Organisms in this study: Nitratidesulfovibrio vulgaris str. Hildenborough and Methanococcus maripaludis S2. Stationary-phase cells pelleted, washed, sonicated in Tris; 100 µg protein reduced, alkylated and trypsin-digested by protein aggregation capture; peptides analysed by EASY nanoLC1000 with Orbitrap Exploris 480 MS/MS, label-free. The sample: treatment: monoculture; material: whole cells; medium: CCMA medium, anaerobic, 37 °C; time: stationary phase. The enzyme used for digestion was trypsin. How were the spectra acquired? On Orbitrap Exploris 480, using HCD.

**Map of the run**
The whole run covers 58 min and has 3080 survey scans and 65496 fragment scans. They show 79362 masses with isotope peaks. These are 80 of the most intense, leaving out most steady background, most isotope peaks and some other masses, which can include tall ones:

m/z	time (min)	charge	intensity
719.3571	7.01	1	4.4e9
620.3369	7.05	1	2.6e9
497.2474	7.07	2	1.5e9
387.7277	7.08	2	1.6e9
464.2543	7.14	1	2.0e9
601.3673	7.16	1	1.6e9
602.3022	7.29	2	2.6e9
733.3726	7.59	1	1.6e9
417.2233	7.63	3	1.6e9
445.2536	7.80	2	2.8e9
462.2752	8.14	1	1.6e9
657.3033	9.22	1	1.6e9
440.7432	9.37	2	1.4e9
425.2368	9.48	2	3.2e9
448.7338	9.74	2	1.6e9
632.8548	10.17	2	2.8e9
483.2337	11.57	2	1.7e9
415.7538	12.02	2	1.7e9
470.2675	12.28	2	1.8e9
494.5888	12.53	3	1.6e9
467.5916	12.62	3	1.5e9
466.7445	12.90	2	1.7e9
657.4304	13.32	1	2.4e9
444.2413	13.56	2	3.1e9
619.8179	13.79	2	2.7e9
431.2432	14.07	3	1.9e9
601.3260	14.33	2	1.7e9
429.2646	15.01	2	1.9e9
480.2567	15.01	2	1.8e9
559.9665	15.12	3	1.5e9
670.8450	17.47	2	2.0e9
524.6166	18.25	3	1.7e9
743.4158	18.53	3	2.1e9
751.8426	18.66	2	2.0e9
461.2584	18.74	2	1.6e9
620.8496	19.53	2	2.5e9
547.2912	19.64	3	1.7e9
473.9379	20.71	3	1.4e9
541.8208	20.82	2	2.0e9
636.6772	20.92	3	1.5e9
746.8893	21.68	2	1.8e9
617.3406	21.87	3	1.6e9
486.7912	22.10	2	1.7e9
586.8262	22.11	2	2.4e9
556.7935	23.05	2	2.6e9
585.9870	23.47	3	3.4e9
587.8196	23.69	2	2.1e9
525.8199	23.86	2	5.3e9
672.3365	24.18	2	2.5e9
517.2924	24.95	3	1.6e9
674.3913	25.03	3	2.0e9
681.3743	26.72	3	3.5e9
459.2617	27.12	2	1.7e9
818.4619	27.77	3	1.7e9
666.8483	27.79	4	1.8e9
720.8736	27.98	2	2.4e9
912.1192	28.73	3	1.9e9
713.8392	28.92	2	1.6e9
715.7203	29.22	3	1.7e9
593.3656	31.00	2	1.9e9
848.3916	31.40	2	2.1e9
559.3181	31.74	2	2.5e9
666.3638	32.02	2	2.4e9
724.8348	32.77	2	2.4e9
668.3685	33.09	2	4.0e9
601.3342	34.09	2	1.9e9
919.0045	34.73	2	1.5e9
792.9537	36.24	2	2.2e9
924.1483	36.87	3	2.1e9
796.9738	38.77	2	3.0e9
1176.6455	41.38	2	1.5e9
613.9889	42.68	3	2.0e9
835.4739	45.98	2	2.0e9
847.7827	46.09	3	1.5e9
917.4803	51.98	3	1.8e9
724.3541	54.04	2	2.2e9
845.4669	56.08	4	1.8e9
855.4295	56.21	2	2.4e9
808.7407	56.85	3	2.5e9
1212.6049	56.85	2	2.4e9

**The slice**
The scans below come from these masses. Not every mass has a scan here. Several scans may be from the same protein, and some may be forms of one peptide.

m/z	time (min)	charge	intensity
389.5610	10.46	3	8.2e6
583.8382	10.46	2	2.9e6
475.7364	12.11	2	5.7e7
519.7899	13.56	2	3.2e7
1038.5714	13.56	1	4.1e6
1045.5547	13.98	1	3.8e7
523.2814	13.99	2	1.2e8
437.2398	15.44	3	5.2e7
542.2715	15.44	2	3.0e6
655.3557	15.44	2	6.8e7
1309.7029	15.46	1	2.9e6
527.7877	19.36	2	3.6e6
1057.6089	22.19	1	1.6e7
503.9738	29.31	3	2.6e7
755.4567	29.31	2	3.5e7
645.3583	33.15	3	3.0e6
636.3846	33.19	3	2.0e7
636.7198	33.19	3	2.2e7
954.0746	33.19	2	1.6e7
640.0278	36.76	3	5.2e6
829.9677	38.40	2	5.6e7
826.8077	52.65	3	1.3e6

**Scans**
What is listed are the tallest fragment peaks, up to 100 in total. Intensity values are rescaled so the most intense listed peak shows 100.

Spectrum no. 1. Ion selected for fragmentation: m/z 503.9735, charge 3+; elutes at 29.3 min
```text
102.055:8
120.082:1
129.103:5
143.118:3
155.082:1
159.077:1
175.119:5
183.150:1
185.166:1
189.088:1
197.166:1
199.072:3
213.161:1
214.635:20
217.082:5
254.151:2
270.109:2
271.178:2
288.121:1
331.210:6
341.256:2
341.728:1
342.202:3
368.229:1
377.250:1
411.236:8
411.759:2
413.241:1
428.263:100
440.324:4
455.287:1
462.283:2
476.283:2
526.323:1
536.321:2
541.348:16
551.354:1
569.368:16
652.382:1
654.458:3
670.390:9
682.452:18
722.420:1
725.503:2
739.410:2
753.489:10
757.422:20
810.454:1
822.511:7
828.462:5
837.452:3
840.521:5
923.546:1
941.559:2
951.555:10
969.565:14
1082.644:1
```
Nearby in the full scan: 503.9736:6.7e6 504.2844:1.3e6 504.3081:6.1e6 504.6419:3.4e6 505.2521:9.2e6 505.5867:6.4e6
Fragment matches: 175.119 [y_1 +R], 331.210 [y_3 +GV], 428.263 [y_4 +P], 214.635 [y_4(2+)], 541.348 [y_5 +I], 271.178 [y_5(2+)], 670.390 [y_6 +E], 757.422 [y_7 +S], 828.462 [y_8 +A], 341.256 [b_3 +KVI], 440.324 [b_4 +V], 569.368 [b_5 +E], 682.452 [b_6 +L], 341.728 [b_6(2+)], 753.489 [b_7 +A], 377.250 [b_7(2+)], 840.521 [b_8 +S], 969.565 [b_9 +E], 1082.644 [b_10 +I], 411.236 [y_4-NH3], 652.382 [y_6-H2O], 739.410 [y_7-H2O], 810.454 [y_8-H2O], 551.354 [b_5-H2O], 822.511 [b_8-H2O], 411.759 [b_8-H2O(2+)], 951.555 [b_9-H2O], 476.283 [b_9-H2O(2+)], 654.458 [a_6], 155.082 [internal PG], 159.077 [internal AS], 185.166 [internal VI-CO], 189.088 [internal SE-CO], 199.072 [internal SE-H2O], 213.161 [internal VI], 217.082 [internal SE], 254.151 [internal PGV], 270.109 [internal ASE-H2O], 288.121 [internal ASE], 342.202 [internal IVE], 413.241 [internal VELA], 455.287 [internal IVEL], 102.055 [immonium E]
Assignment: KVIVELASEIPGVR
Conf.: high
Competing matches: none found
From: NADP oxidoreductase, coenzyme F420-dependent (MMP1550, Q6LX04)

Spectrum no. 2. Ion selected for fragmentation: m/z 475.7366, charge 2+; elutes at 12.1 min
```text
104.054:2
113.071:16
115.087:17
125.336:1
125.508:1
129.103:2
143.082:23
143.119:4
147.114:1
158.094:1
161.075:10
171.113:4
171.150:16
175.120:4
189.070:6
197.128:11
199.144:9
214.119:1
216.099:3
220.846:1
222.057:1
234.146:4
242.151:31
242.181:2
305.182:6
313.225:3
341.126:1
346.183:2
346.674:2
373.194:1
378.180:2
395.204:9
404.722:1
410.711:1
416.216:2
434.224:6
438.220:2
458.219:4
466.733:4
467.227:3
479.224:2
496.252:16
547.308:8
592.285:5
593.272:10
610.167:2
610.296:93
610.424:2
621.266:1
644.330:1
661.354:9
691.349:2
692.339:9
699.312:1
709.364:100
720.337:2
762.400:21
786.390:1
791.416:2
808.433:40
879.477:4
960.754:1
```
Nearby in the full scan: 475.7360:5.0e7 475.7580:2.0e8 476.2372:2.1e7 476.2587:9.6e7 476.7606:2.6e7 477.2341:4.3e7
Fragment matches: 147.114 [y_1 +K], 234.146 [y_2 +S], 305.182 [y_3 +A], 434.224 [y_4 +E], 547.308 [y_5 +L], 661.354 [y_6 +N], 762.400 [y_7 +T], 189.070 [b_2 +GM], 129.103 [y_1-H2O], 416.216 [y_4-H2O], 644.330 [y_6-NH3], 373.194 [y_7-NH3(2+)], 438.220 [y_8-H2O(2+)], 699.312 [b_7-H2O], 161.075 [a_2], 466.733 [p-H2O(2+)], 467.227 [p-NH3(2+)], 104.054 [immonium M]
Assignment: GMTNLEASK
Conf.: medium
Competing matches: GMTNIEASK, very low
These differ only by I and L, which have the same mass.
From: NADP oxidoreductase, coenzyme F420-dependent (MMP1550, Q6LX04)
Probably co-isolated: AAVVNTGYR/2 at m/z 475.76, with 143.082 [b_2], 175.120 [y_1], 242.151 [b_3], 395.204 [y_3], 496.252 [y_4], 610.296 [y_5], 709.364 [y_6], 808.433 [y_7]

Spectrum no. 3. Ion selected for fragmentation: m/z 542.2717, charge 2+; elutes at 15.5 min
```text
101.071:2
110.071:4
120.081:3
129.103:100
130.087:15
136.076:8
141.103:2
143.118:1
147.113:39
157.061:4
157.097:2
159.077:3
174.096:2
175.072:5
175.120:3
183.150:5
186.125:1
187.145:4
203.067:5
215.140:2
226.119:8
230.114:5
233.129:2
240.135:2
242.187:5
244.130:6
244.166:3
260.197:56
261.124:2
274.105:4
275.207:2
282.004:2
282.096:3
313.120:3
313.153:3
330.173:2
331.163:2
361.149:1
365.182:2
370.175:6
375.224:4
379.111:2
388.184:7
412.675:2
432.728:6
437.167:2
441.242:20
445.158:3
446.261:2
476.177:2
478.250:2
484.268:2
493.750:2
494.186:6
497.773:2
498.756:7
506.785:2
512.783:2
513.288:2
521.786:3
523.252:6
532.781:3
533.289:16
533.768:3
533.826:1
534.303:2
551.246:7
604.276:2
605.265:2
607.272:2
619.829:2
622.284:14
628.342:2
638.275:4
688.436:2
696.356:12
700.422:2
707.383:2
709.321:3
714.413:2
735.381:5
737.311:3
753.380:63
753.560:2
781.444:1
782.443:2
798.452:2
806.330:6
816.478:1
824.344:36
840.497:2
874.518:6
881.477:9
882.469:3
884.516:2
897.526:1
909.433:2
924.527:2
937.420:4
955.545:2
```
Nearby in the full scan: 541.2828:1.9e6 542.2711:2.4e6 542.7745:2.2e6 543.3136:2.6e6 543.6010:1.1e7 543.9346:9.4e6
Fragment matches: 147.113 [y_1 +K], 260.197 [y_2 +I], 375.224 [y_3 +D], 446.261 [y_4 +A], 533.289 [y_5 +S], 696.356 [y_6 +Y], 753.380 [y_7 +G], 881.477 [y_8 +K], 441.242 [y_8(2+)], 498.756 [y_9(2+) +D], 203.067 [b_2 +SD], 331.163 [b_3 +K], 388.184 [b_4 +G], 551.246 [b_5 +Y], 638.275 [b_6 +S], 709.321 [b_7 +A], 824.344 [b_8 +D], 412.675 [b_8(2+)], 937.420 [b_9 +I], 129.103 [y_1-H2O], 130.087 [y_1-NH3], 242.187 [y_2-H2O], 432.728 [y_8-NH3(2+)], 313.153 [b_3-H2O], 370.175 [b_4-H2O], 806.330 [b_8-H2O], 175.072 [a_2], 523.252 [a_5], 909.433 [a_9], 159.077 [internal SA], 186.125 [internal KG], 244.130 [internal DK], 274.105 [internal SAD], 437.167 [internal YSAD], 136.076 [immonium Y]
Assignment: SDKGYSADIK
Conf.: high
Competing matches: none found
From: NADP oxidoreductase, coenzyme F420-dependent (MMP1550, Q6LX04)

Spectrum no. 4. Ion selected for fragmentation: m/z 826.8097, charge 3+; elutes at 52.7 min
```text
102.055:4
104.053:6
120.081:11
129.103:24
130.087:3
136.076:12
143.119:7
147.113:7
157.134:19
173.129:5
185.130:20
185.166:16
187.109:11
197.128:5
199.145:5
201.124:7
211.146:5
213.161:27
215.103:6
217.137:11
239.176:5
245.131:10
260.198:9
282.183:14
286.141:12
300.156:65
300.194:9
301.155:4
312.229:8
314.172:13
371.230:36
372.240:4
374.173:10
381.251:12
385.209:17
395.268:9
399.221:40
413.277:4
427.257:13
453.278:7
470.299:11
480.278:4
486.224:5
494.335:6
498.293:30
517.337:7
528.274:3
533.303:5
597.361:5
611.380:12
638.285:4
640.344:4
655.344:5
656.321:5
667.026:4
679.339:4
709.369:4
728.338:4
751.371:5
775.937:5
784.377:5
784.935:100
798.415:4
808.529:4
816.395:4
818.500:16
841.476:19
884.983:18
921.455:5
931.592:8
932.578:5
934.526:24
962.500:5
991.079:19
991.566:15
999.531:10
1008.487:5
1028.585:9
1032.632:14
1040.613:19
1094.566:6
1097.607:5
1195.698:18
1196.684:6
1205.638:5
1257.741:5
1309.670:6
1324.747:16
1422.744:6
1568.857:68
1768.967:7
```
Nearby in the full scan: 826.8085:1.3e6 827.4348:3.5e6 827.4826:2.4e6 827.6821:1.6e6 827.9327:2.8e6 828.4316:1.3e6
Fragment matches: 147.113 [y_1 +K], 260.198 [y_2 +L], 517.337 [y_4 +KE], 818.500 [y_7 +STI], 931.592 [y_8 +I], 1032.632 [y_9 +T], 1195.698 [y_10 +Y], 1324.747 [y_11 +E], 1568.857 [y_13 +PF], 784.935 [y_13(2+)], 841.476 [y_14(2+) +L], 1768.967 [y_15 +S], 884.983 [y_15(2+)], 934.526 [y_16(2+) +V], 991.079 [y_17(2+) +I], 1040.613 [y_18(2+) +V], 185.130 [b_2 +LA], 300.156 [b_3 +D], 399.221 [b_4 +V], 498.293 [b_5 +V], 611.380 [b_6 +I], 129.103 [y_1-H2O], 130.087 [y_1-NH3], 371.230 [y_3-H2O], 775.937 [y_13-H2O(2+)], 480.278 [b_5-H2O], 157.134 [a_2], 470.299 [a_5], 173.129 [internal SL-CO], 185.166 [internal VI-CO], 187.109 [internal VS], 199.145 [internal VV], 201.124 [internal SL], 211.146 [internal LP], 213.161 [internal VI], 215.103 [internal DV], 245.131 [internal PF], 282.183 [internal IVS-H2O], 286.141 [internal ADV], 300.194 [internal IVS], 312.229 [internal VVI], 314.172 [internal DVV], 374.173 [internal PFE], 385.209 [internal ADVV], 413.277 [internal IVSL], 427.257 [internal DVVI], 638.285 [internal PFEYT], 751.371 [internal PFEYTI], 102.055 [immonium E], 120.081 [immonium F], 136.076 [immonium Y]
Assignment: LADVVIVSLPFEYTISTIKELK
Conf.: medium
Competing matches: LADVVIVSLPFEYTISTLKELK, very low
These differ only by I and L, which have the same mass.
From: NADP oxidoreductase, coenzyme F420-dependent (MMP1550, Q6LX04)

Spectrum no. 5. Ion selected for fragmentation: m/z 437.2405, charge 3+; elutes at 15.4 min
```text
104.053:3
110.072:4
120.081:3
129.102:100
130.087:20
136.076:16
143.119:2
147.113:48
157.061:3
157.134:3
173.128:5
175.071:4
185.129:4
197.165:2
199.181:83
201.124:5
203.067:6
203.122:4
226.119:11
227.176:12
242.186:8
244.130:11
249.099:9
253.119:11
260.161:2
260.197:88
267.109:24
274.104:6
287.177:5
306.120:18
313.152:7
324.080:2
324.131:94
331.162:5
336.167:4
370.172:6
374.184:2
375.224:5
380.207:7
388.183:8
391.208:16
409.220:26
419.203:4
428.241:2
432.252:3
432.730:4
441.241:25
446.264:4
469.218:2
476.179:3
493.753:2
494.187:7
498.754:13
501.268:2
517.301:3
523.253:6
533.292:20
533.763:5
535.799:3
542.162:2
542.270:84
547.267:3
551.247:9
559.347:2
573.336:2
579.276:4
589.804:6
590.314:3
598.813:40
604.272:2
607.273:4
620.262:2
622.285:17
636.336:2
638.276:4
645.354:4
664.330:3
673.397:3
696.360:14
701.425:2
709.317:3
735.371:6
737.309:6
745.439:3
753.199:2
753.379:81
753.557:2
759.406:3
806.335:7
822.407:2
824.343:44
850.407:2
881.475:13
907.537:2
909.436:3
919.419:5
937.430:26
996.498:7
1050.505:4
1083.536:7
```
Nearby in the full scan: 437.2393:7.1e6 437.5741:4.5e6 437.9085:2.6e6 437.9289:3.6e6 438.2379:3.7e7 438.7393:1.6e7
Relative to scan 3, this peptide measures about 226.17 Da heavier. The two peak together, so the shorter may have broken off the longer in the ion source. Shared peaks include scan 3's y_3, y_4, y_5, y_6, y_7, y_8, y_8(2+) and y_9(2+). Moved by the same mass: scan 3's b_8 to 1050.505 (b_10 here).
Fragment matches: 147.113 [y_1 +K], 260.197 [y_2 +I], 375.224 [y_3 +D], 446.264 [y_4 +A], 533.292 [y_5 +S], 696.360 [y_6 +Y], 753.379 [y_7 +G], 881.475 [y_8 +K], 441.241 [y_8(2+)], 996.498 [y_9 +D], 498.754 [y_9(2+)], 1083.536 [y_10 +S], 542.270 [y_10(2+)], 598.813 [y_11(2+) +I], 227.176 [b_2 +II], 432.730 [b_8(2+)], 1050.505 [b_10 +AD], 129.102 [y_1-H2O], 130.087 [y_1-NH3], 242.186 [y_2-H2O], 735.371 [y_7-H2O], 589.804 [y_11-H2O(2+)], 759.406 [b_7-H2O], 380.207 [b_7-H2O(2+)], 199.181 [a_2], 173.128 [internal IS-CO], 175.071 [internal SD-CO], 201.124 [internal IS], 203.067 [internal SD], 244.130 [internal DK], 274.104 [internal SAD], 313.152 [internal SDK-H2O], 331.162 [internal SDK], 388.183 [internal SDKG], 136.076 [immonium Y]
Assignment: IISDKGYSADIK
Conf.: high
Competing matches: none found
From: NADP oxidoreductase, coenzyme F420-dependent (MMP1550, Q6LX04)

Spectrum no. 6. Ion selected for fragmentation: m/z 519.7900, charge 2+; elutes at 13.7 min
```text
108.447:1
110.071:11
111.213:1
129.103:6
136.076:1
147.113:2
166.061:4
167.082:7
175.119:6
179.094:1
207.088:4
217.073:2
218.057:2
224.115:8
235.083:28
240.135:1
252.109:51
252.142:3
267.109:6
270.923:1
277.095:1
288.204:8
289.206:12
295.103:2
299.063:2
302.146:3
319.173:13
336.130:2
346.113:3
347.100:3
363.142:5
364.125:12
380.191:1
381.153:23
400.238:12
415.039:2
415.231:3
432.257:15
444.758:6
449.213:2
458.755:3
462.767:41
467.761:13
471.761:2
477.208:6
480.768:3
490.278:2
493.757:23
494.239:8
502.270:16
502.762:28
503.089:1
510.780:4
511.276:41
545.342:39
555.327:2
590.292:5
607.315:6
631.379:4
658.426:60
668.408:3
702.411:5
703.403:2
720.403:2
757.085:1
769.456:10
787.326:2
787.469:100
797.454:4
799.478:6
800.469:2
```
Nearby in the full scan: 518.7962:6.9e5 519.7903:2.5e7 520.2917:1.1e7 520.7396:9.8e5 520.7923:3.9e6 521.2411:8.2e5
Fragment matches: 175.119 [y_1 +R], 319.173 [y_3 +GS], 432.257 [y_4 +I], 545.342 [y_5 +L], 658.426 [y_6 +I], 787.469 [y_7 +E], 462.767 [y_8(2+) +H], 252.109 [b_2 +NH], 381.153 [b_3 +E], 494.239 [b_4 +I], 607.315 [b_5 +L], 720.403 [b_6 +I], 302.146 [y_3-NH3], 415.231 [y_4-NH3], 769.456 [y_7-H2O], 235.083 [b_2-NH3], 363.142 [b_3-H2O], 364.125 [b_3-NH3], 477.208 [b_4-NH3], 590.292 [b_5-NH3], 224.115 [a_2], 510.780 [p-H2O(2+)], 511.276 [p-NH3(2+)], 267.109 [internal HE], 380.191 [internal HEI], 110.071 [immonium H]
Assignment: NHEILIGSR
Conf.: high
Competing matches: none found
From: NADP oxidoreductase, coenzyme F420-dependent (MMP1550, Q6LX04)

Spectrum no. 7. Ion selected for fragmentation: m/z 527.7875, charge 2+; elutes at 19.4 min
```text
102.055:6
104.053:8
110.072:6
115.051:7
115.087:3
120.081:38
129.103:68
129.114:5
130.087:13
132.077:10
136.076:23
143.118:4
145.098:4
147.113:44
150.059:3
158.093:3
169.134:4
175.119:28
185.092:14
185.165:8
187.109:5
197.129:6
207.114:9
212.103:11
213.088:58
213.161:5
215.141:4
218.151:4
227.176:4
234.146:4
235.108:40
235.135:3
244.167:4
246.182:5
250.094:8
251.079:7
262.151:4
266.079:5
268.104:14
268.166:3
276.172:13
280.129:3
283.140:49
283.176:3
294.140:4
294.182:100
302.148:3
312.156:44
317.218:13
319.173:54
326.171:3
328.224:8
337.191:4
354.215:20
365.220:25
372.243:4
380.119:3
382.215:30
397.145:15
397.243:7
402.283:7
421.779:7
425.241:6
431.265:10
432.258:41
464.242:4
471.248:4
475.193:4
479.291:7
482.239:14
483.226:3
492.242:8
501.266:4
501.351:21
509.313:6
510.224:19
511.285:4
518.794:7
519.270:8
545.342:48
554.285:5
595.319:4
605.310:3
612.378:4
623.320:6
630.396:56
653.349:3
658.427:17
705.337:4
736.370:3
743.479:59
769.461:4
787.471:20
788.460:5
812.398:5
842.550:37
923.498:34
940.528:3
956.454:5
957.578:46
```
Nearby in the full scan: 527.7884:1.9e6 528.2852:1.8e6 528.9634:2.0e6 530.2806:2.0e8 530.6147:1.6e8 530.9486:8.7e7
Against scan 6, the neutral mass is about 16.00 Da heavier. Recurring here: that scan's y_1, y_3, y_4, y_5, y_6 and y_7. Shifted by that mass: scan 6's b_2 to 268.104, b_3 to 397.145, b_4 to 510.224, b_5 to 623.320.
Fragment matches: 175.119 [y_1 +R], 262.151 [y_2 +S], 319.173 [y_3 +G], 432.258 [y_4 +I], 545.342 [y_5 +L], 658.427 [y_6 +I], 787.471 [y_7 +E], 940.528 [y_8 +H(+15.99)], 268.104 [b_2 +NH(+15.99)], 397.145 [b_3 +E], 510.224 [b_4 +I], 623.320 [b_5 +L], 158.093 [y_1-NH3], 302.148 [y_3-NH3], 769.461 [y_7-H2O], 923.498 [y_8-NH3], 250.094 [b_2-H2O], 251.079 [b_2-NH3], 380.119 [b_3-NH3], 605.310 [b_5-H2O], 482.239 [a_4], 595.319 [a_5], 519.270 [p-NH3(2+)], 102.055 [immonium E], 110.072 [immonium H], 129.114 [immonium R]
Assignment: NH(+15.99)EILIGSR
Conf.: fairly high
Competing matches: none found
From: NADP oxidoreductase, coenzyme F420-dependent (MMP1550, Q6LX04)

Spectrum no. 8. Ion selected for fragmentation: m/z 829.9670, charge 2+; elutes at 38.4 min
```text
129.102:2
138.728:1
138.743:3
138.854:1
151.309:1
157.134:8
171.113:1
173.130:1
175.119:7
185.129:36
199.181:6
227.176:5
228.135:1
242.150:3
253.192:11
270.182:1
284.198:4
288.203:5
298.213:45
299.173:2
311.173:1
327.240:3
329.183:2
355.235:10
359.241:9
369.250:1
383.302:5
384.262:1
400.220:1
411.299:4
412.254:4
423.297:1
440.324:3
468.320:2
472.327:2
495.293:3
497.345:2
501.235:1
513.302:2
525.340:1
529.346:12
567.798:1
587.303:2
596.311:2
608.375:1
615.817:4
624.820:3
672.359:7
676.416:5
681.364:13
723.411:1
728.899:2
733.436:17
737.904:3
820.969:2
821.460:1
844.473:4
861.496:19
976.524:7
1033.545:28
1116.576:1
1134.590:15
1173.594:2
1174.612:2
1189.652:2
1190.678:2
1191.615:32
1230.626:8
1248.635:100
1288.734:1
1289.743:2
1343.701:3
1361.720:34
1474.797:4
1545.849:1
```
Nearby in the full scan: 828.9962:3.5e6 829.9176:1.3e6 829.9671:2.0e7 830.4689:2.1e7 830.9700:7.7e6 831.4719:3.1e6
Fragment matches: 175.119 [y_1 +R], 288.203 [y_2 +L], 359.241 [y_3 +A], 472.327 [y_4 +L], 529.346 [y_5 +G], 676.416 [y_6 +F], 733.436 [y_7 +G], 861.496 [y_8 +Q], 976.524 [y_9 +D], 1033.545 [y_10 +G], 1134.590 [y_11 +T], 567.798 [y_11(2+)], 1191.615 [y_12 +G], 596.311 [y_12(2+)], 1248.635 [y_13 +G], 624.820 [y_13(2+)], 1361.720 [y_14 +L], 681.364 [y_14(2+)], 1474.797 [y_15 +I], 737.904 [y_15(2+)], 1545.849 [y_16 +A], 185.129 [b_2 +IA], 298.213 [b_3 +I], 411.299 [b_4 +L], 468.320 [b_5 +G], 525.340 [b_6 +G], 844.473 [y_8-NH3], 1116.576 [y_11-H2O], 1173.594 [y_12-H2O], 587.303 [y_12-H2O(2+)], 1230.626 [y_13-H2O], 615.817 [y_13-H2O(2+)], 1343.701 [y_14-H2O], 672.359 [y_14-H2O(2+)], 728.899 [y_15-H2O(2+)], 608.375 [b_7-H2O], 157.134 [a_2], 383.302 [a_4], 440.324 [a_5], 497.345 [a_6], 820.969 [p-H2O(2+)], 821.460 [p-NH3(2+)], 171.113 [internal LG], 199.181 [internal IL-CO], 227.176 [internal IL], 228.135 [internal LGG], 242.150 [internal GLA], 284.198 [internal ILG], 329.183 [internal LGGT], 355.235 [internal AILG]
Assignment: IAILGGTGDQGFGLALR
Conf.: high
Competing matches: none found
From: NADP oxidoreductase, coenzyme F420-dependent (MMP1550, Q6LX04)

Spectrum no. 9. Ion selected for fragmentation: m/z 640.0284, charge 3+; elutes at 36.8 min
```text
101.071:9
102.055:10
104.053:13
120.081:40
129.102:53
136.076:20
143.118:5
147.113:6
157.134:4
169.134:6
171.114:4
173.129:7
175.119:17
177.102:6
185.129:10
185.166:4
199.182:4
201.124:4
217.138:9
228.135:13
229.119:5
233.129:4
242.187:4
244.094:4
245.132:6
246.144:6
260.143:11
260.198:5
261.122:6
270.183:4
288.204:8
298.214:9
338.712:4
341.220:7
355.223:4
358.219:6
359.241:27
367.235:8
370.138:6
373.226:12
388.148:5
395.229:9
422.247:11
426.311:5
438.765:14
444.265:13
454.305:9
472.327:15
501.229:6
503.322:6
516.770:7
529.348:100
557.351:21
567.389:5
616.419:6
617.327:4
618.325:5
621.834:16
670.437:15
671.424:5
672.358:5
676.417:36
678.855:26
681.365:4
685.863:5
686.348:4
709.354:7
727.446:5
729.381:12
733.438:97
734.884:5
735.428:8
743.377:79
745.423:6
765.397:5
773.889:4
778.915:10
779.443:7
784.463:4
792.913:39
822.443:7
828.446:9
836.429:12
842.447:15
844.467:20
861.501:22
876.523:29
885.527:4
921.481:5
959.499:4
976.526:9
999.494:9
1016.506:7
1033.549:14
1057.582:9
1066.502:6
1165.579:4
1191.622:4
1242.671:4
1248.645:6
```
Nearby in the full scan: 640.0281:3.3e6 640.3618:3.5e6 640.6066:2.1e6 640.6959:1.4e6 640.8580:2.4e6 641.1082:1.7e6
Relative to scan 8, this peptide measures about 259.14 Da heavier. Shared peaks include that scan's y_6, y_7, y_8, y_9, y_10, y_12, y_13 and y_14(2+). Moved by the same mass: that scan's b_2 to 444.265 (b_4 here), b_3 to 557.351 (b_5 here), b_4 to 670.437 (b_6 here).
Fragment matches: 175.119 [y_1 +R], 288.204 [y_2 +L], 359.241 [y_3 +A], 472.327 [y_4 +L], 529.348 [y_5 +G], 676.417 [y_6 +F], 338.712 [y_6(2+)], 733.438 [y_7 +G], 861.501 [y_8 +Q], 976.526 [y_9 +D], 1033.549 [y_10 +G], 1191.622 [y_12 +GT], 1248.645 [y_13 +G], 681.365 [y_14(2+) +L], 260.143 [b_2 +MK], 373.226 [b_3 +I], 444.265 [b_4 +A], 557.351 [b_5 +I], 670.437 [b_6 +L], 727.446 [b_7 +G], 885.527 [b_9 +GT], 1057.582 [b_11 +GD], 1242.671 [b_13 +QG], 621.834 [b_13(2+)], 844.467 [y_8-NH3], 959.499 [y_9-NH3], 1016.506 [y_10-NH3], 672.358 [y_14-H2O(2+)], 355.223 [b_3-H2O], 143.118 [internal LG-CO], 157.134 [internal IA-CO], 171.114 [internal LG], 185.129 [internal IA], 228.135 [internal LGG], 242.187 [internal KI], 244.094 [internal DQ], 298.214 [internal IAI], 341.220 [internal ILGG], 426.311 [internal KIAI], 101.071 [immonium Q], 104.053 [immonium M], 120.081 [immonium F]
Assignment: MKIAILGGTGDQGFGLALR
Conf.: high
Competing matches: none found
From: NADP oxidoreductase, coenzyme F420-dependent (MMP1550, Q6LX04)

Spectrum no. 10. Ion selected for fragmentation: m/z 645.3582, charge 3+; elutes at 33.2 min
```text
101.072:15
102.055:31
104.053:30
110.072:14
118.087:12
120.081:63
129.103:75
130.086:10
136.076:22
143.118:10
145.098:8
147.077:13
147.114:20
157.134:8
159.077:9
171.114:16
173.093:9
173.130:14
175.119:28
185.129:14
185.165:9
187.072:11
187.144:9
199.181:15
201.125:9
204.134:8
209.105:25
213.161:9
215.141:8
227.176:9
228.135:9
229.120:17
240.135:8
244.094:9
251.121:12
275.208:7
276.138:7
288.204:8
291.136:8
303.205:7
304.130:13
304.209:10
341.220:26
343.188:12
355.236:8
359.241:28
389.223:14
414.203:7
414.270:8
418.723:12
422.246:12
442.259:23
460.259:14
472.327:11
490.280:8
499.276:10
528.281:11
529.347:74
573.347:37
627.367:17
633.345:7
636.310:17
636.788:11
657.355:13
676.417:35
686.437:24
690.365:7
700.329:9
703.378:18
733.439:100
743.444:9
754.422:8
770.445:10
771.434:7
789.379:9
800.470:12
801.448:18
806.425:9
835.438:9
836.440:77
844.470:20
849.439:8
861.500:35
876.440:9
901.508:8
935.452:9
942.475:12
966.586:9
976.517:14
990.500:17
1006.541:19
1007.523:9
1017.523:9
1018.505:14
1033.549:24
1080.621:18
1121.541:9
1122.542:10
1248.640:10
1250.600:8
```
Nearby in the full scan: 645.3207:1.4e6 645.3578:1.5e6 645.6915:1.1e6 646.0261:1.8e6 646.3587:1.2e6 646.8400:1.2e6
Against scan 9, this peptide measures about 15.99 Da heavier. Shared peaks include scan 9's y_4, y_5, y_6, y_7, y_8, y_9, y_10 and y_13. Moved by the same mass: that scan's b_2 to 276.138, b_3 to 389.223, b_4 to 460.259, b_5 to 573.347, b_6 to 686.437.
Fragment matches: 175.119 [y_1 +R], 288.204 [y_2 +L], 359.241 [y_3 +A], 472.327 [y_4 +L], 529.347 [y_5 +G], 676.417 [y_6 +F], 733.439 [y_7 +G], 861.500 [y_8 +Q], 976.517 [y_9 +D], 1033.549 [y_10 +G], 1248.640 [y_13 +GGT], 276.138 [b_2 +M(+15.99)K], 389.223 [b_3 +I], 460.259 [b_4 +A], 573.347 [b_5 +I], 686.437 [b_6 +L], 743.444 [b_7 +G], 800.470 [b_8 +G], 901.508 [b_9 +T], 844.470 [y_8-NH3], 442.259 [b_9-H2O(2+)], 528.281 [b_11-H2O(2+)], 228.135 [internal LGG], 341.220 [internal ILGG], 355.236 [internal AILG], 101.072 [immonium Q], 104.053 [immonium M], 120.081 [immonium F]
Assignment: M(+15.99)KIAILGGTGDQGFGLALR
Conf.: high
Competing matches: none found
From: NADP oxidoreductase, coenzyme F420-dependent (MMP1550, Q6LX04)
Probably co-isolated: ATLKENLEM(+15.99)MFEGETMANNEKK/4 at m/z 644.31, with 147.114 [y_1], 173.093 [b_2], 275.208 [y_2], 414.270 [b_4], 657.355 [b_6], 703.378 [y_6], 770.445 [b_7]

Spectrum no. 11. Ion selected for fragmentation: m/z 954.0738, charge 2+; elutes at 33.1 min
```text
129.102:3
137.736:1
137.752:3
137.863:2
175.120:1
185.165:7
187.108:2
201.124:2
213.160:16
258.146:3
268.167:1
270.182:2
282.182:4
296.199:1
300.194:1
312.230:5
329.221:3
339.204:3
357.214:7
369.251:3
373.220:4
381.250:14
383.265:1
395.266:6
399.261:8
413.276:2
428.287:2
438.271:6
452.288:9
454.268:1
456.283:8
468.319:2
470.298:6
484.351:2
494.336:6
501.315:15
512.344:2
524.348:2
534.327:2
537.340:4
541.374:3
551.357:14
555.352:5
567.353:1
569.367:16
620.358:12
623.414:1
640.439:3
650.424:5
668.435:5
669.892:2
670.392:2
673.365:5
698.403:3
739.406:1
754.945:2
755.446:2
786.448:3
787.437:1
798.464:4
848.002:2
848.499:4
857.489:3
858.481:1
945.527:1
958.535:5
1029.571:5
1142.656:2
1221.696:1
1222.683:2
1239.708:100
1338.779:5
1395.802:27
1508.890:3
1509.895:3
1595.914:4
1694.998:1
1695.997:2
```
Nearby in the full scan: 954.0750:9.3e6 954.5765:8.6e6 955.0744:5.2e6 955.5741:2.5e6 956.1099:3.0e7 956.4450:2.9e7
Fragment matches: 175.120 [y_1 +R], 373.220 [y_3 +PT], 501.315 [y_4 +K], 673.365 [y_6 +GD], 786.448 [y_7 +I], 857.489 [y_8 +A], 958.535 [y_9 +T], 1029.571 [y_10 +A], 1142.656 [y_11 +L], 1239.708 [y_12 +P], 620.358 [y_12(2+)], 1338.779 [y_13 +V], 669.892 [y_13(2+)], 1395.802 [y_14 +G], 698.403 [y_14(2+)], 1508.890 [y_15 +I], 754.945 [y_15(2+)], 1595.914 [y_16 +S], 798.464 [y_16(2+)], 1694.998 [y_17 +V], 848.002 [y_17(2+)], 213.160 [b_2 +IV], 312.230 [b_3 +V], 399.261 [b_4 +S], 512.344 [b_5 +I], 569.367 [b_6 +G], 668.435 [b_7 +V], 1221.696 [y_12-H2O], 1222.683 [y_12-NH3], 381.250 [b_4-H2O], 494.336 [b_5-H2O], 551.357 [b_6-H2O], 650.424 [b_7-H2O], 185.165 [a_2], 484.351 [a_5], 541.374 [a_6], 640.439 [a_7], 187.108 [internal VS], 201.124 [internal SI], 258.146 [internal SIG], 270.182 [internal IGV], 282.182 [internal PLA], 300.194 [internal VSI], 357.214 [internal VSIG], 454.268 [internal PLATA], 567.353 [internal PLATAI], 670.392 [y_13(2+) M+1], 755.446 [y_15(2+) M+1], 848.499 [y_17(2+) M+1], 1509.895 [y_15 M+1], 1695.997 [y_17 M+1]
Assignment: IVVSIGVPLATAIGDKPTR
Conf.: high
Competing matches: none found
From: NADP oxidoreductase, coenzyme F420-dependent (MMP1550, Q6LX04)

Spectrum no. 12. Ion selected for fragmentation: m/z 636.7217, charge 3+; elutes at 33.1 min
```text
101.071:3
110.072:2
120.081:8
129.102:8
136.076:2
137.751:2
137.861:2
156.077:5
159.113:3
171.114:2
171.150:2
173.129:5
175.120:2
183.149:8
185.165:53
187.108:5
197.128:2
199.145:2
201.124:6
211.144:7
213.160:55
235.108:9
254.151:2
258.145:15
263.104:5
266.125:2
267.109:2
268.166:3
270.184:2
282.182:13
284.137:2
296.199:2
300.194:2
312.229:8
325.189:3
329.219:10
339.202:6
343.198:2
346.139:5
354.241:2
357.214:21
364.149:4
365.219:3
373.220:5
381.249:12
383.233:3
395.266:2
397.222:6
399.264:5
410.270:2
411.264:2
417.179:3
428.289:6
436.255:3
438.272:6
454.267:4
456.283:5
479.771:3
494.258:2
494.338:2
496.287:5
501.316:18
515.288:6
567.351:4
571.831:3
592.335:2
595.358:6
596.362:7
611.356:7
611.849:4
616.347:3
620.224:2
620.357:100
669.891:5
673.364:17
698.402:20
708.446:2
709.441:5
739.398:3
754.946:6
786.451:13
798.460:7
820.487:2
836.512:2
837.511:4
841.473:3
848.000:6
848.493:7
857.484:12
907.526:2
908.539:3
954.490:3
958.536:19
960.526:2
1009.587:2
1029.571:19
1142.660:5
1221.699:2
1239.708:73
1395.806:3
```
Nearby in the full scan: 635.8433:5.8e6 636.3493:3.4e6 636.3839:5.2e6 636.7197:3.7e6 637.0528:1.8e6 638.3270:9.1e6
Fragment matches: 175.120 [y_1 +R], 373.220 [y_3 +PT], 501.316 [y_4 +K], 616.347 [y_5 +D], 673.364 [y_6 +G], 786.451 [y_7 +I], 857.484 [y_8 +A], 958.536 [y_9 +T], 479.771 [y_9(2+)], 1029.571 [y_10 +A], 515.288 [y_10(2+)], 1142.660 [y_11 +L], 571.831 [y_11(2+)], 1239.708 [y_12 +P], 620.357 [y_12(2+)], 669.891 [y_13(2+) +V], 1395.806 [y_14 +G], 698.402 [y_14(2+)], 754.946 [y_15(2+) +I], 798.460 [y_16(2+) +S], 848.000 [y_17(2+) +V], 213.160 [b_2 +IV], 312.229 [b_3 +V], 399.264 [b_4 +S], 1221.699 [y_12-H2O], 611.356 [y_12-H2O(2+)], 611.849 [y_12-NH3(2+)], 381.249 [b_4-H2O], 494.338 [b_5-H2O], 185.165 [a_2], 159.113 [internal VS-CO], 171.114 [internal IG], 171.150 [internal VV-CO], 173.129 [internal SI-CO], 183.149 [internal PL-CO], 187.108 [internal VS], 197.128 [internal VP], 199.145 [internal VV], 201.124 [internal SI], 211.144 [internal PL], 254.151 [internal GVP], 258.145 [internal SIG], 270.184 [internal IGV], 282.182 [internal PLA], 300.194 [internal VSI], 343.198 [internal TAIG], 357.214 [internal VSIG], 383.233 [internal PLAT], 454.267 [internal PLATA], 567.351 [internal PLATAI]
Assignment: IVVSIGVPLATAIGDKPTR via the M+1 peak
Conf.: high
Competing matches: none found
From: NADP oxidoreductase, coenzyme F420-dependent (MMP1550, Q6LX04)

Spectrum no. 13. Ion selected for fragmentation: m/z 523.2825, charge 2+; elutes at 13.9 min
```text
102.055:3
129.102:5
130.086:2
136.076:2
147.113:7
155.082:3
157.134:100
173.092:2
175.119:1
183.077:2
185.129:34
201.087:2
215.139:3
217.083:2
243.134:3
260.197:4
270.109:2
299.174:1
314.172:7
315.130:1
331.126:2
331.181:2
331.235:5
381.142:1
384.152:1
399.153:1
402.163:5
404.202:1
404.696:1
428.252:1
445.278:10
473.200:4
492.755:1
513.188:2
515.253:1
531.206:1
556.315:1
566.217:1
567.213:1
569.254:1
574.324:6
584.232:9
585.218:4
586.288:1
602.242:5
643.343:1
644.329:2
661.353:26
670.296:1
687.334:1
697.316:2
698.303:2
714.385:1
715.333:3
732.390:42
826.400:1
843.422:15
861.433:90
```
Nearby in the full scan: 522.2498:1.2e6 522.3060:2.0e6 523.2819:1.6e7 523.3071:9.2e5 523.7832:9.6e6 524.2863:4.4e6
Fragment matches: 147.113 [y_1 +K], 260.197 [y_2 +L], 331.235 [y_3 +A], 445.278 [y_4 +N], 574.324 [y_5 +E], 661.353 [y_6 +S], 331.181 [y_6(2+)], 732.390 [y_7 +A], 861.433 [y_8 +E], 185.129 [b_2 +AI], 314.172 [b_3 +E], 715.333 [b_7], 129.102 [y_1-H2O], 130.086 [y_1-NH3], 428.252 [y_4-NH3], 556.315 [y_5-H2O], 643.343 [y_6-H2O], 644.329 [y_6-NH3], 714.385 [y_7-H2O], 843.422 [y_8-H2O], 697.316 [b_7-H2O], 698.303 [b_7-NH3], 157.134 [a_2], 687.334 [a_7], 173.092 [internal EA-CO], 183.077 [internal EA-H2O], 201.087 [internal EA], 215.139 [internal IE-CO], 217.083 [internal SE], 243.134 [internal IE], 299.174 [internal NAL], 315.130 [internal ENA], 331.126 [internal SEN], 402.163 [internal ASEN], 102.055 [immonium E]
Assignment: AIEASENALK
Conf.: high
Competing matches: none found
From: NADP oxidoreductase, coenzyme F420-dependent (MMP1550, Q6LX04)

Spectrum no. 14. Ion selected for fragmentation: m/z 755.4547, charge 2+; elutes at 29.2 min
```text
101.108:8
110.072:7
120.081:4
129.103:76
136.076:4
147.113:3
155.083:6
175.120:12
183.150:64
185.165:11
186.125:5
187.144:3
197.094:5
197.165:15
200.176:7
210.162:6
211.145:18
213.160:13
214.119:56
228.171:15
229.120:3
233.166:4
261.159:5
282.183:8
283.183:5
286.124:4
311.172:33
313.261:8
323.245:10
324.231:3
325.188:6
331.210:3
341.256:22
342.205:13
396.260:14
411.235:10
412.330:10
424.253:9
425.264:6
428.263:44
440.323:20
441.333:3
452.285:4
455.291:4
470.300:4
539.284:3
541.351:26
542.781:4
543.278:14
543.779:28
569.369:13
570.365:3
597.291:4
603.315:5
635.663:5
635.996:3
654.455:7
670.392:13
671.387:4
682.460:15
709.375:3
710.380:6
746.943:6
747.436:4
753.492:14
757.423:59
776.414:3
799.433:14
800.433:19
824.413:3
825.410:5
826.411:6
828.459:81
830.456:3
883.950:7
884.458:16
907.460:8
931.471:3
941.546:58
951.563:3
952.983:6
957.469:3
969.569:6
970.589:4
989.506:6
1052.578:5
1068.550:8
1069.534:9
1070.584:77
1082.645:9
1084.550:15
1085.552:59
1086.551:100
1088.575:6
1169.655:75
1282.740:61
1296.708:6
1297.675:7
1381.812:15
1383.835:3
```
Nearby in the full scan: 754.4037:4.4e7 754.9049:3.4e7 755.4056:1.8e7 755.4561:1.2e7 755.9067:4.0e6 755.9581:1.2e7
The same neutral mass as scan 1, at another charge and at about the same time. The peaks in common include scan 1's b_10, y_1, y_3, y_4, y_5, y_6, y_7 and y_8.
Fragment matches: 175.120 [y_1 +R], 331.210 [y_3 +GV], 428.263 [y_4 +P], 541.351 [y_5 +I], 670.392 [y_6 +E], 757.423 [y_7 +S], 828.459 [y_8 +A], 941.546 [y_9 +L], 1070.584 [y_10 +E], 1169.655 [y_11 +V], 1282.740 [y_12 +I], 1381.812 [y_13 +V], 228.171 [b_2 +KV], 341.256 [b_3 +I], 440.323 [b_4 +V], 569.369 [b_5 +E], 753.492 [b_7 +LA], 969.569 [b_9 +SE], 1082.645 [b_10 +I], 411.235 [y_4-NH3], 1052.578 [y_10-H2O], 210.162 [b_2-H2O], 211.145 [b_2-NH3], 323.245 [b_3-H2O], 324.231 [b_3-NH3], 951.563 [b_9-H2O], 101.108 [a_1], 200.176 [a_2], 313.261 [a_3], 412.330 [a_4], 746.943 [p-NH3(2+)], 155.083 [internal PG], 185.165 [internal VI-CO], 213.160 [internal VI], 229.120 [internal VE], 342.205 [internal IVE], 455.291 [internal IVEL]
Assignment: KVIVELASEIPGVR
Conf.: high
Competing matches: none found
From: NADP oxidoreductase, coenzyme F420-dependent (MMP1550, Q6LX04)
Probably co-isolated: VNPIPGMPVNIDNK/2 at m/z 754.40, with 147.113 [y_1], 214.119 [b_2], 261.159 [y_2], 311.172 [b_3], 603.315 [y_5], 709.375 [b_7], 799.433 [y_7], 1084.550 [y_10]

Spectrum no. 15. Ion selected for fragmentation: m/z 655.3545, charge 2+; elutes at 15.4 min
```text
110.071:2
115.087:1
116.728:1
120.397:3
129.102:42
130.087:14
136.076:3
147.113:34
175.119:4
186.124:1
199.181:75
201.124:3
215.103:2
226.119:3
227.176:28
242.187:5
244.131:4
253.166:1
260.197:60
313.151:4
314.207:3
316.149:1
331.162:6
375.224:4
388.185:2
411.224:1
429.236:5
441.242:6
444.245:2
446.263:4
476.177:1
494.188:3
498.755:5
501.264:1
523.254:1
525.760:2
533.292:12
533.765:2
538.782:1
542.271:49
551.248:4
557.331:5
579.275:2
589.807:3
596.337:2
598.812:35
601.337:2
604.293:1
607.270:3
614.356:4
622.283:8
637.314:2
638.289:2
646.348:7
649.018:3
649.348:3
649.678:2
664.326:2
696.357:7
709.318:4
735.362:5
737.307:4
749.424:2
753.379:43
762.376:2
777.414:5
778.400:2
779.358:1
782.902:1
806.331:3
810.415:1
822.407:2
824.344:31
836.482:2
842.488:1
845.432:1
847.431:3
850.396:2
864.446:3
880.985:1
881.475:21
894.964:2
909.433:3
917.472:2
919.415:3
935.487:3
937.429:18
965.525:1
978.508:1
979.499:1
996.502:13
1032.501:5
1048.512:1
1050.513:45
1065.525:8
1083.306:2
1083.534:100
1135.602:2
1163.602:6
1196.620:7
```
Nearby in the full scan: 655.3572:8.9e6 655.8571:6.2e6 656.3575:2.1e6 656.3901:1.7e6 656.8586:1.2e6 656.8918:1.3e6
The same neutral mass as scan 5, at another charge and at about the same time. Recurring here: scan 5's y_7, y_8, y_8(2+), y_9, y_9(2+), y_10, y_10(2+) and y_11(2+).
Fragment matches: 147.113 [y_1 +K], 260.197 [y_2 +I], 375.224 [y_3 +D], 446.263 [y_4 +A], 533.292 [y_5 +S], 696.357 [y_6 +Y], 753.379 [y_7 +G], 881.475 [y_8 +K], 441.242 [y_8(2+)], 996.502 [y_9 +D], 498.755 [y_9(2+)], 1083.534 [y_10 +S], 542.271 [y_10(2+)], 1196.620 [y_11 +I], 598.812 [y_11(2+)], 227.176 [b_2 +II], 314.207 [b_3 +S], 429.236 [b_4 +D], 557.331 [b_5 +K], 614.356 [b_6 +G], 777.414 [b_7 +Y], 864.446 [b_8 +S], 935.487 [b_9 +A], 1050.513 [b_10 +D], 525.760 [b_10(2+)], 1163.602 [b_11 +I], 129.102 [y_1-H2O], 130.087 [y_1-NH3], 242.187 [y_2-H2O], 735.362 [y_7-H2O], 1065.525 [y_10-H2O], 589.807 [y_11-H2O(2+)], 411.224 [b_4-H2O], 596.337 [b_6-H2O], 917.472 [b_9-H2O], 1032.501 [b_10-H2O], 199.181 [a_2], 749.424 [a_7], 1135.602 [a_11], 646.348 [p-H2O(2+)], 186.124 [internal KG], 201.124 [internal IS], 244.131 [internal DK], 313.151 [internal SDK-H2O], 316.149 [internal ISD], 331.162 [internal SDK], 388.185 [internal SDKG], 444.245 [internal ISDK], 136.076 [immonium Y]
Assignment: IISDKGYSADIK
Conf.: high
Competing matches: none found
From: NADP oxidoreductase, coenzyme F420-dependent (MMP1550, Q6LX04)

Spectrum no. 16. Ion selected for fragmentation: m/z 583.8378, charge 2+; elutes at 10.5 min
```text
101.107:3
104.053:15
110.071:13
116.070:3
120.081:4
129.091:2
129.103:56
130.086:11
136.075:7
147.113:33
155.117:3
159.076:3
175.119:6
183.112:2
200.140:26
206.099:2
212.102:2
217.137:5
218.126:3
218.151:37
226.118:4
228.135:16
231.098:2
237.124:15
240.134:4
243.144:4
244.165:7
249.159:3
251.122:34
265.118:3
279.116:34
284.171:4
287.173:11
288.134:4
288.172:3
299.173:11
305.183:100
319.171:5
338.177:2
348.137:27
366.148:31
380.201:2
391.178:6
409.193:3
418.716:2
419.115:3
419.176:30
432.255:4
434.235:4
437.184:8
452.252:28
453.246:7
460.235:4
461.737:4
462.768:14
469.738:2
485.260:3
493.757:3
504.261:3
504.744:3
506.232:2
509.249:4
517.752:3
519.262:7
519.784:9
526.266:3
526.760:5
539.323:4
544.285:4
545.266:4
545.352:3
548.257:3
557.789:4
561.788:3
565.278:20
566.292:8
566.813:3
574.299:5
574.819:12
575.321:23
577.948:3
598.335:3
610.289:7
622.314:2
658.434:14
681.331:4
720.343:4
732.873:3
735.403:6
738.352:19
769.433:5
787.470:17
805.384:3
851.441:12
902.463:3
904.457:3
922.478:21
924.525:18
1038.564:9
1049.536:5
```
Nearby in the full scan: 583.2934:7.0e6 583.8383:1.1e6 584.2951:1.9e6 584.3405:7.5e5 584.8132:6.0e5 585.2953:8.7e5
Against scan 6, this peptide measures about 128.10 Da heavier. Recurring here: scan 6's y_1, y_3, y_4, y_6, y_7 and y_8(2+). Moved by the same mass: scan 6's b_2 to 380.201 (b_3 here), b_3 to 509.249 (b_4 here), b_5 to 735.403 (b_6 here).
Fragment matches: 175.119 [y_1 +R], 319.171 [y_3 +GS], 432.255 [y_4 +I], 658.434 [y_6 +IL], 787.470 [y_7 +E], 924.525 [y_8 +H], 462.768 [y_8(2+)], 1038.564 [y_9 +N], 519.784 [y_9(2+)], 243.144 [b_2 +KN], 380.201 [b_3 +H], 509.249 [b_4 +E], 735.403 [b_6 +IL], 226.118 [b_2-NH3], 101.107 [a_1], 574.819 [p-H2O(2+)], 575.321 [p-NH3(2+)], 110.071 [immonium H]
Assignment: KNHEILIGSR
Conf.: fairly high
Competing matches: none found
From: NADP oxidoreductase, coenzyme F420-dependent (MMP1550, Q6LX04)

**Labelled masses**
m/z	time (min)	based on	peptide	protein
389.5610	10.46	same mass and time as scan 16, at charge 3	KNHEILIGSR	NADP oxidoreductase, coenzyme F420-dependent (Q6LX04)
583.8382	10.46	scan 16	KNHEILIGSR	NADP oxidoreductase, coenzyme F420-dependent (Q6LX04)
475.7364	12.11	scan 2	GMTNLEASK (I or L uncertain)	NADP oxidoreductase, coenzyme F420-dependent (Q6LX04)
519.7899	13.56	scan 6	NHEILIGSR	NADP oxidoreductase, coenzyme F420-dependent (Q6LX04)
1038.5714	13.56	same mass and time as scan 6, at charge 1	NHEILIGSR	NADP oxidoreductase, coenzyme F420-dependent (Q6LX04)
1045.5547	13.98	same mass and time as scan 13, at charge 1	AIEASENALK	NADP oxidoreductase, coenzyme F420-dependent (Q6LX04)
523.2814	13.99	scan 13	AIEASENALK	NADP oxidoreductase, coenzyme F420-dependent (Q6LX04)
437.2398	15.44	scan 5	IISDKGYSADIK	NADP oxidoreductase, coenzyme F420-dependent (Q6LX04)
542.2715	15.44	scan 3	SDKGYSADIK	NADP oxidoreductase, coenzyme F420-dependent (Q6LX04)
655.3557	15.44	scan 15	IISDKGYSADIK	NADP oxidoreductase, coenzyme F420-dependent (Q6LX04)
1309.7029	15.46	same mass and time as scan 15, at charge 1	IISDKGYSADIK	NADP oxidoreductase, coenzyme F420-dependent (Q6LX04)
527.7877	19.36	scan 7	NH(+15.99)EILIGSR	NADP oxidoreductase, coenzyme F420-dependent (Q6LX04)
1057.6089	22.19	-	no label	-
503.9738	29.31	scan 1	KVIVELASEIPGVR	NADP oxidoreductase, coenzyme F420-dependent (Q6LX04)
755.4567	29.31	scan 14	KVIVELASEIPGVR	NADP oxidoreductase, coenzyme F420-dependent (Q6LX04)
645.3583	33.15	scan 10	M(+15.99)KIAILGGTGDQGFGLALR	NADP oxidoreductase, coenzyme F420-dependent (Q6LX04)
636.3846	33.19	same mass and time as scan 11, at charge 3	IVVSIGVPLATAIGDKPTR	NADP oxidoreductase, coenzyme F420-dependent (Q6LX04)
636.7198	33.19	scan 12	IVVSIGVPLATAIGDKPTR via the M+1 peak	NADP oxidoreductase, coenzyme F420-dependent (Q6LX04)
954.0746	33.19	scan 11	IVVSIGVPLATAIGDKPTR	NADP oxidoreductase, coenzyme F420-dependent (Q6LX04)
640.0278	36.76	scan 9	MKIAILGGTGDQGFGLALR	NADP oxidoreductase, coenzyme F420-dependent (Q6LX04)
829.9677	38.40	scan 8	IAILGGTGDQGFGLALR	NADP oxidoreductase, coenzyme F420-dependent (Q6LX04)
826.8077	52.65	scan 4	LADVVIVSLPFEYTISTIKELK (I or L uncertain)	NADP oxidoreductase, coenzyme F420-dependent (Q6LX04)

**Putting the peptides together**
- Scans 1, 2, 3, 4, 5, 6, 7, 8, 9, 10, 11, 12, 13, 14, 15 and 16: 11 peptides of NADP oxidoreductase, coenzyme F420-dependent (MMP1550, Q6LX04). These scans cover residues 1-19, 22-31, 36-88, 95-113 and 169-182 of its 223 residues.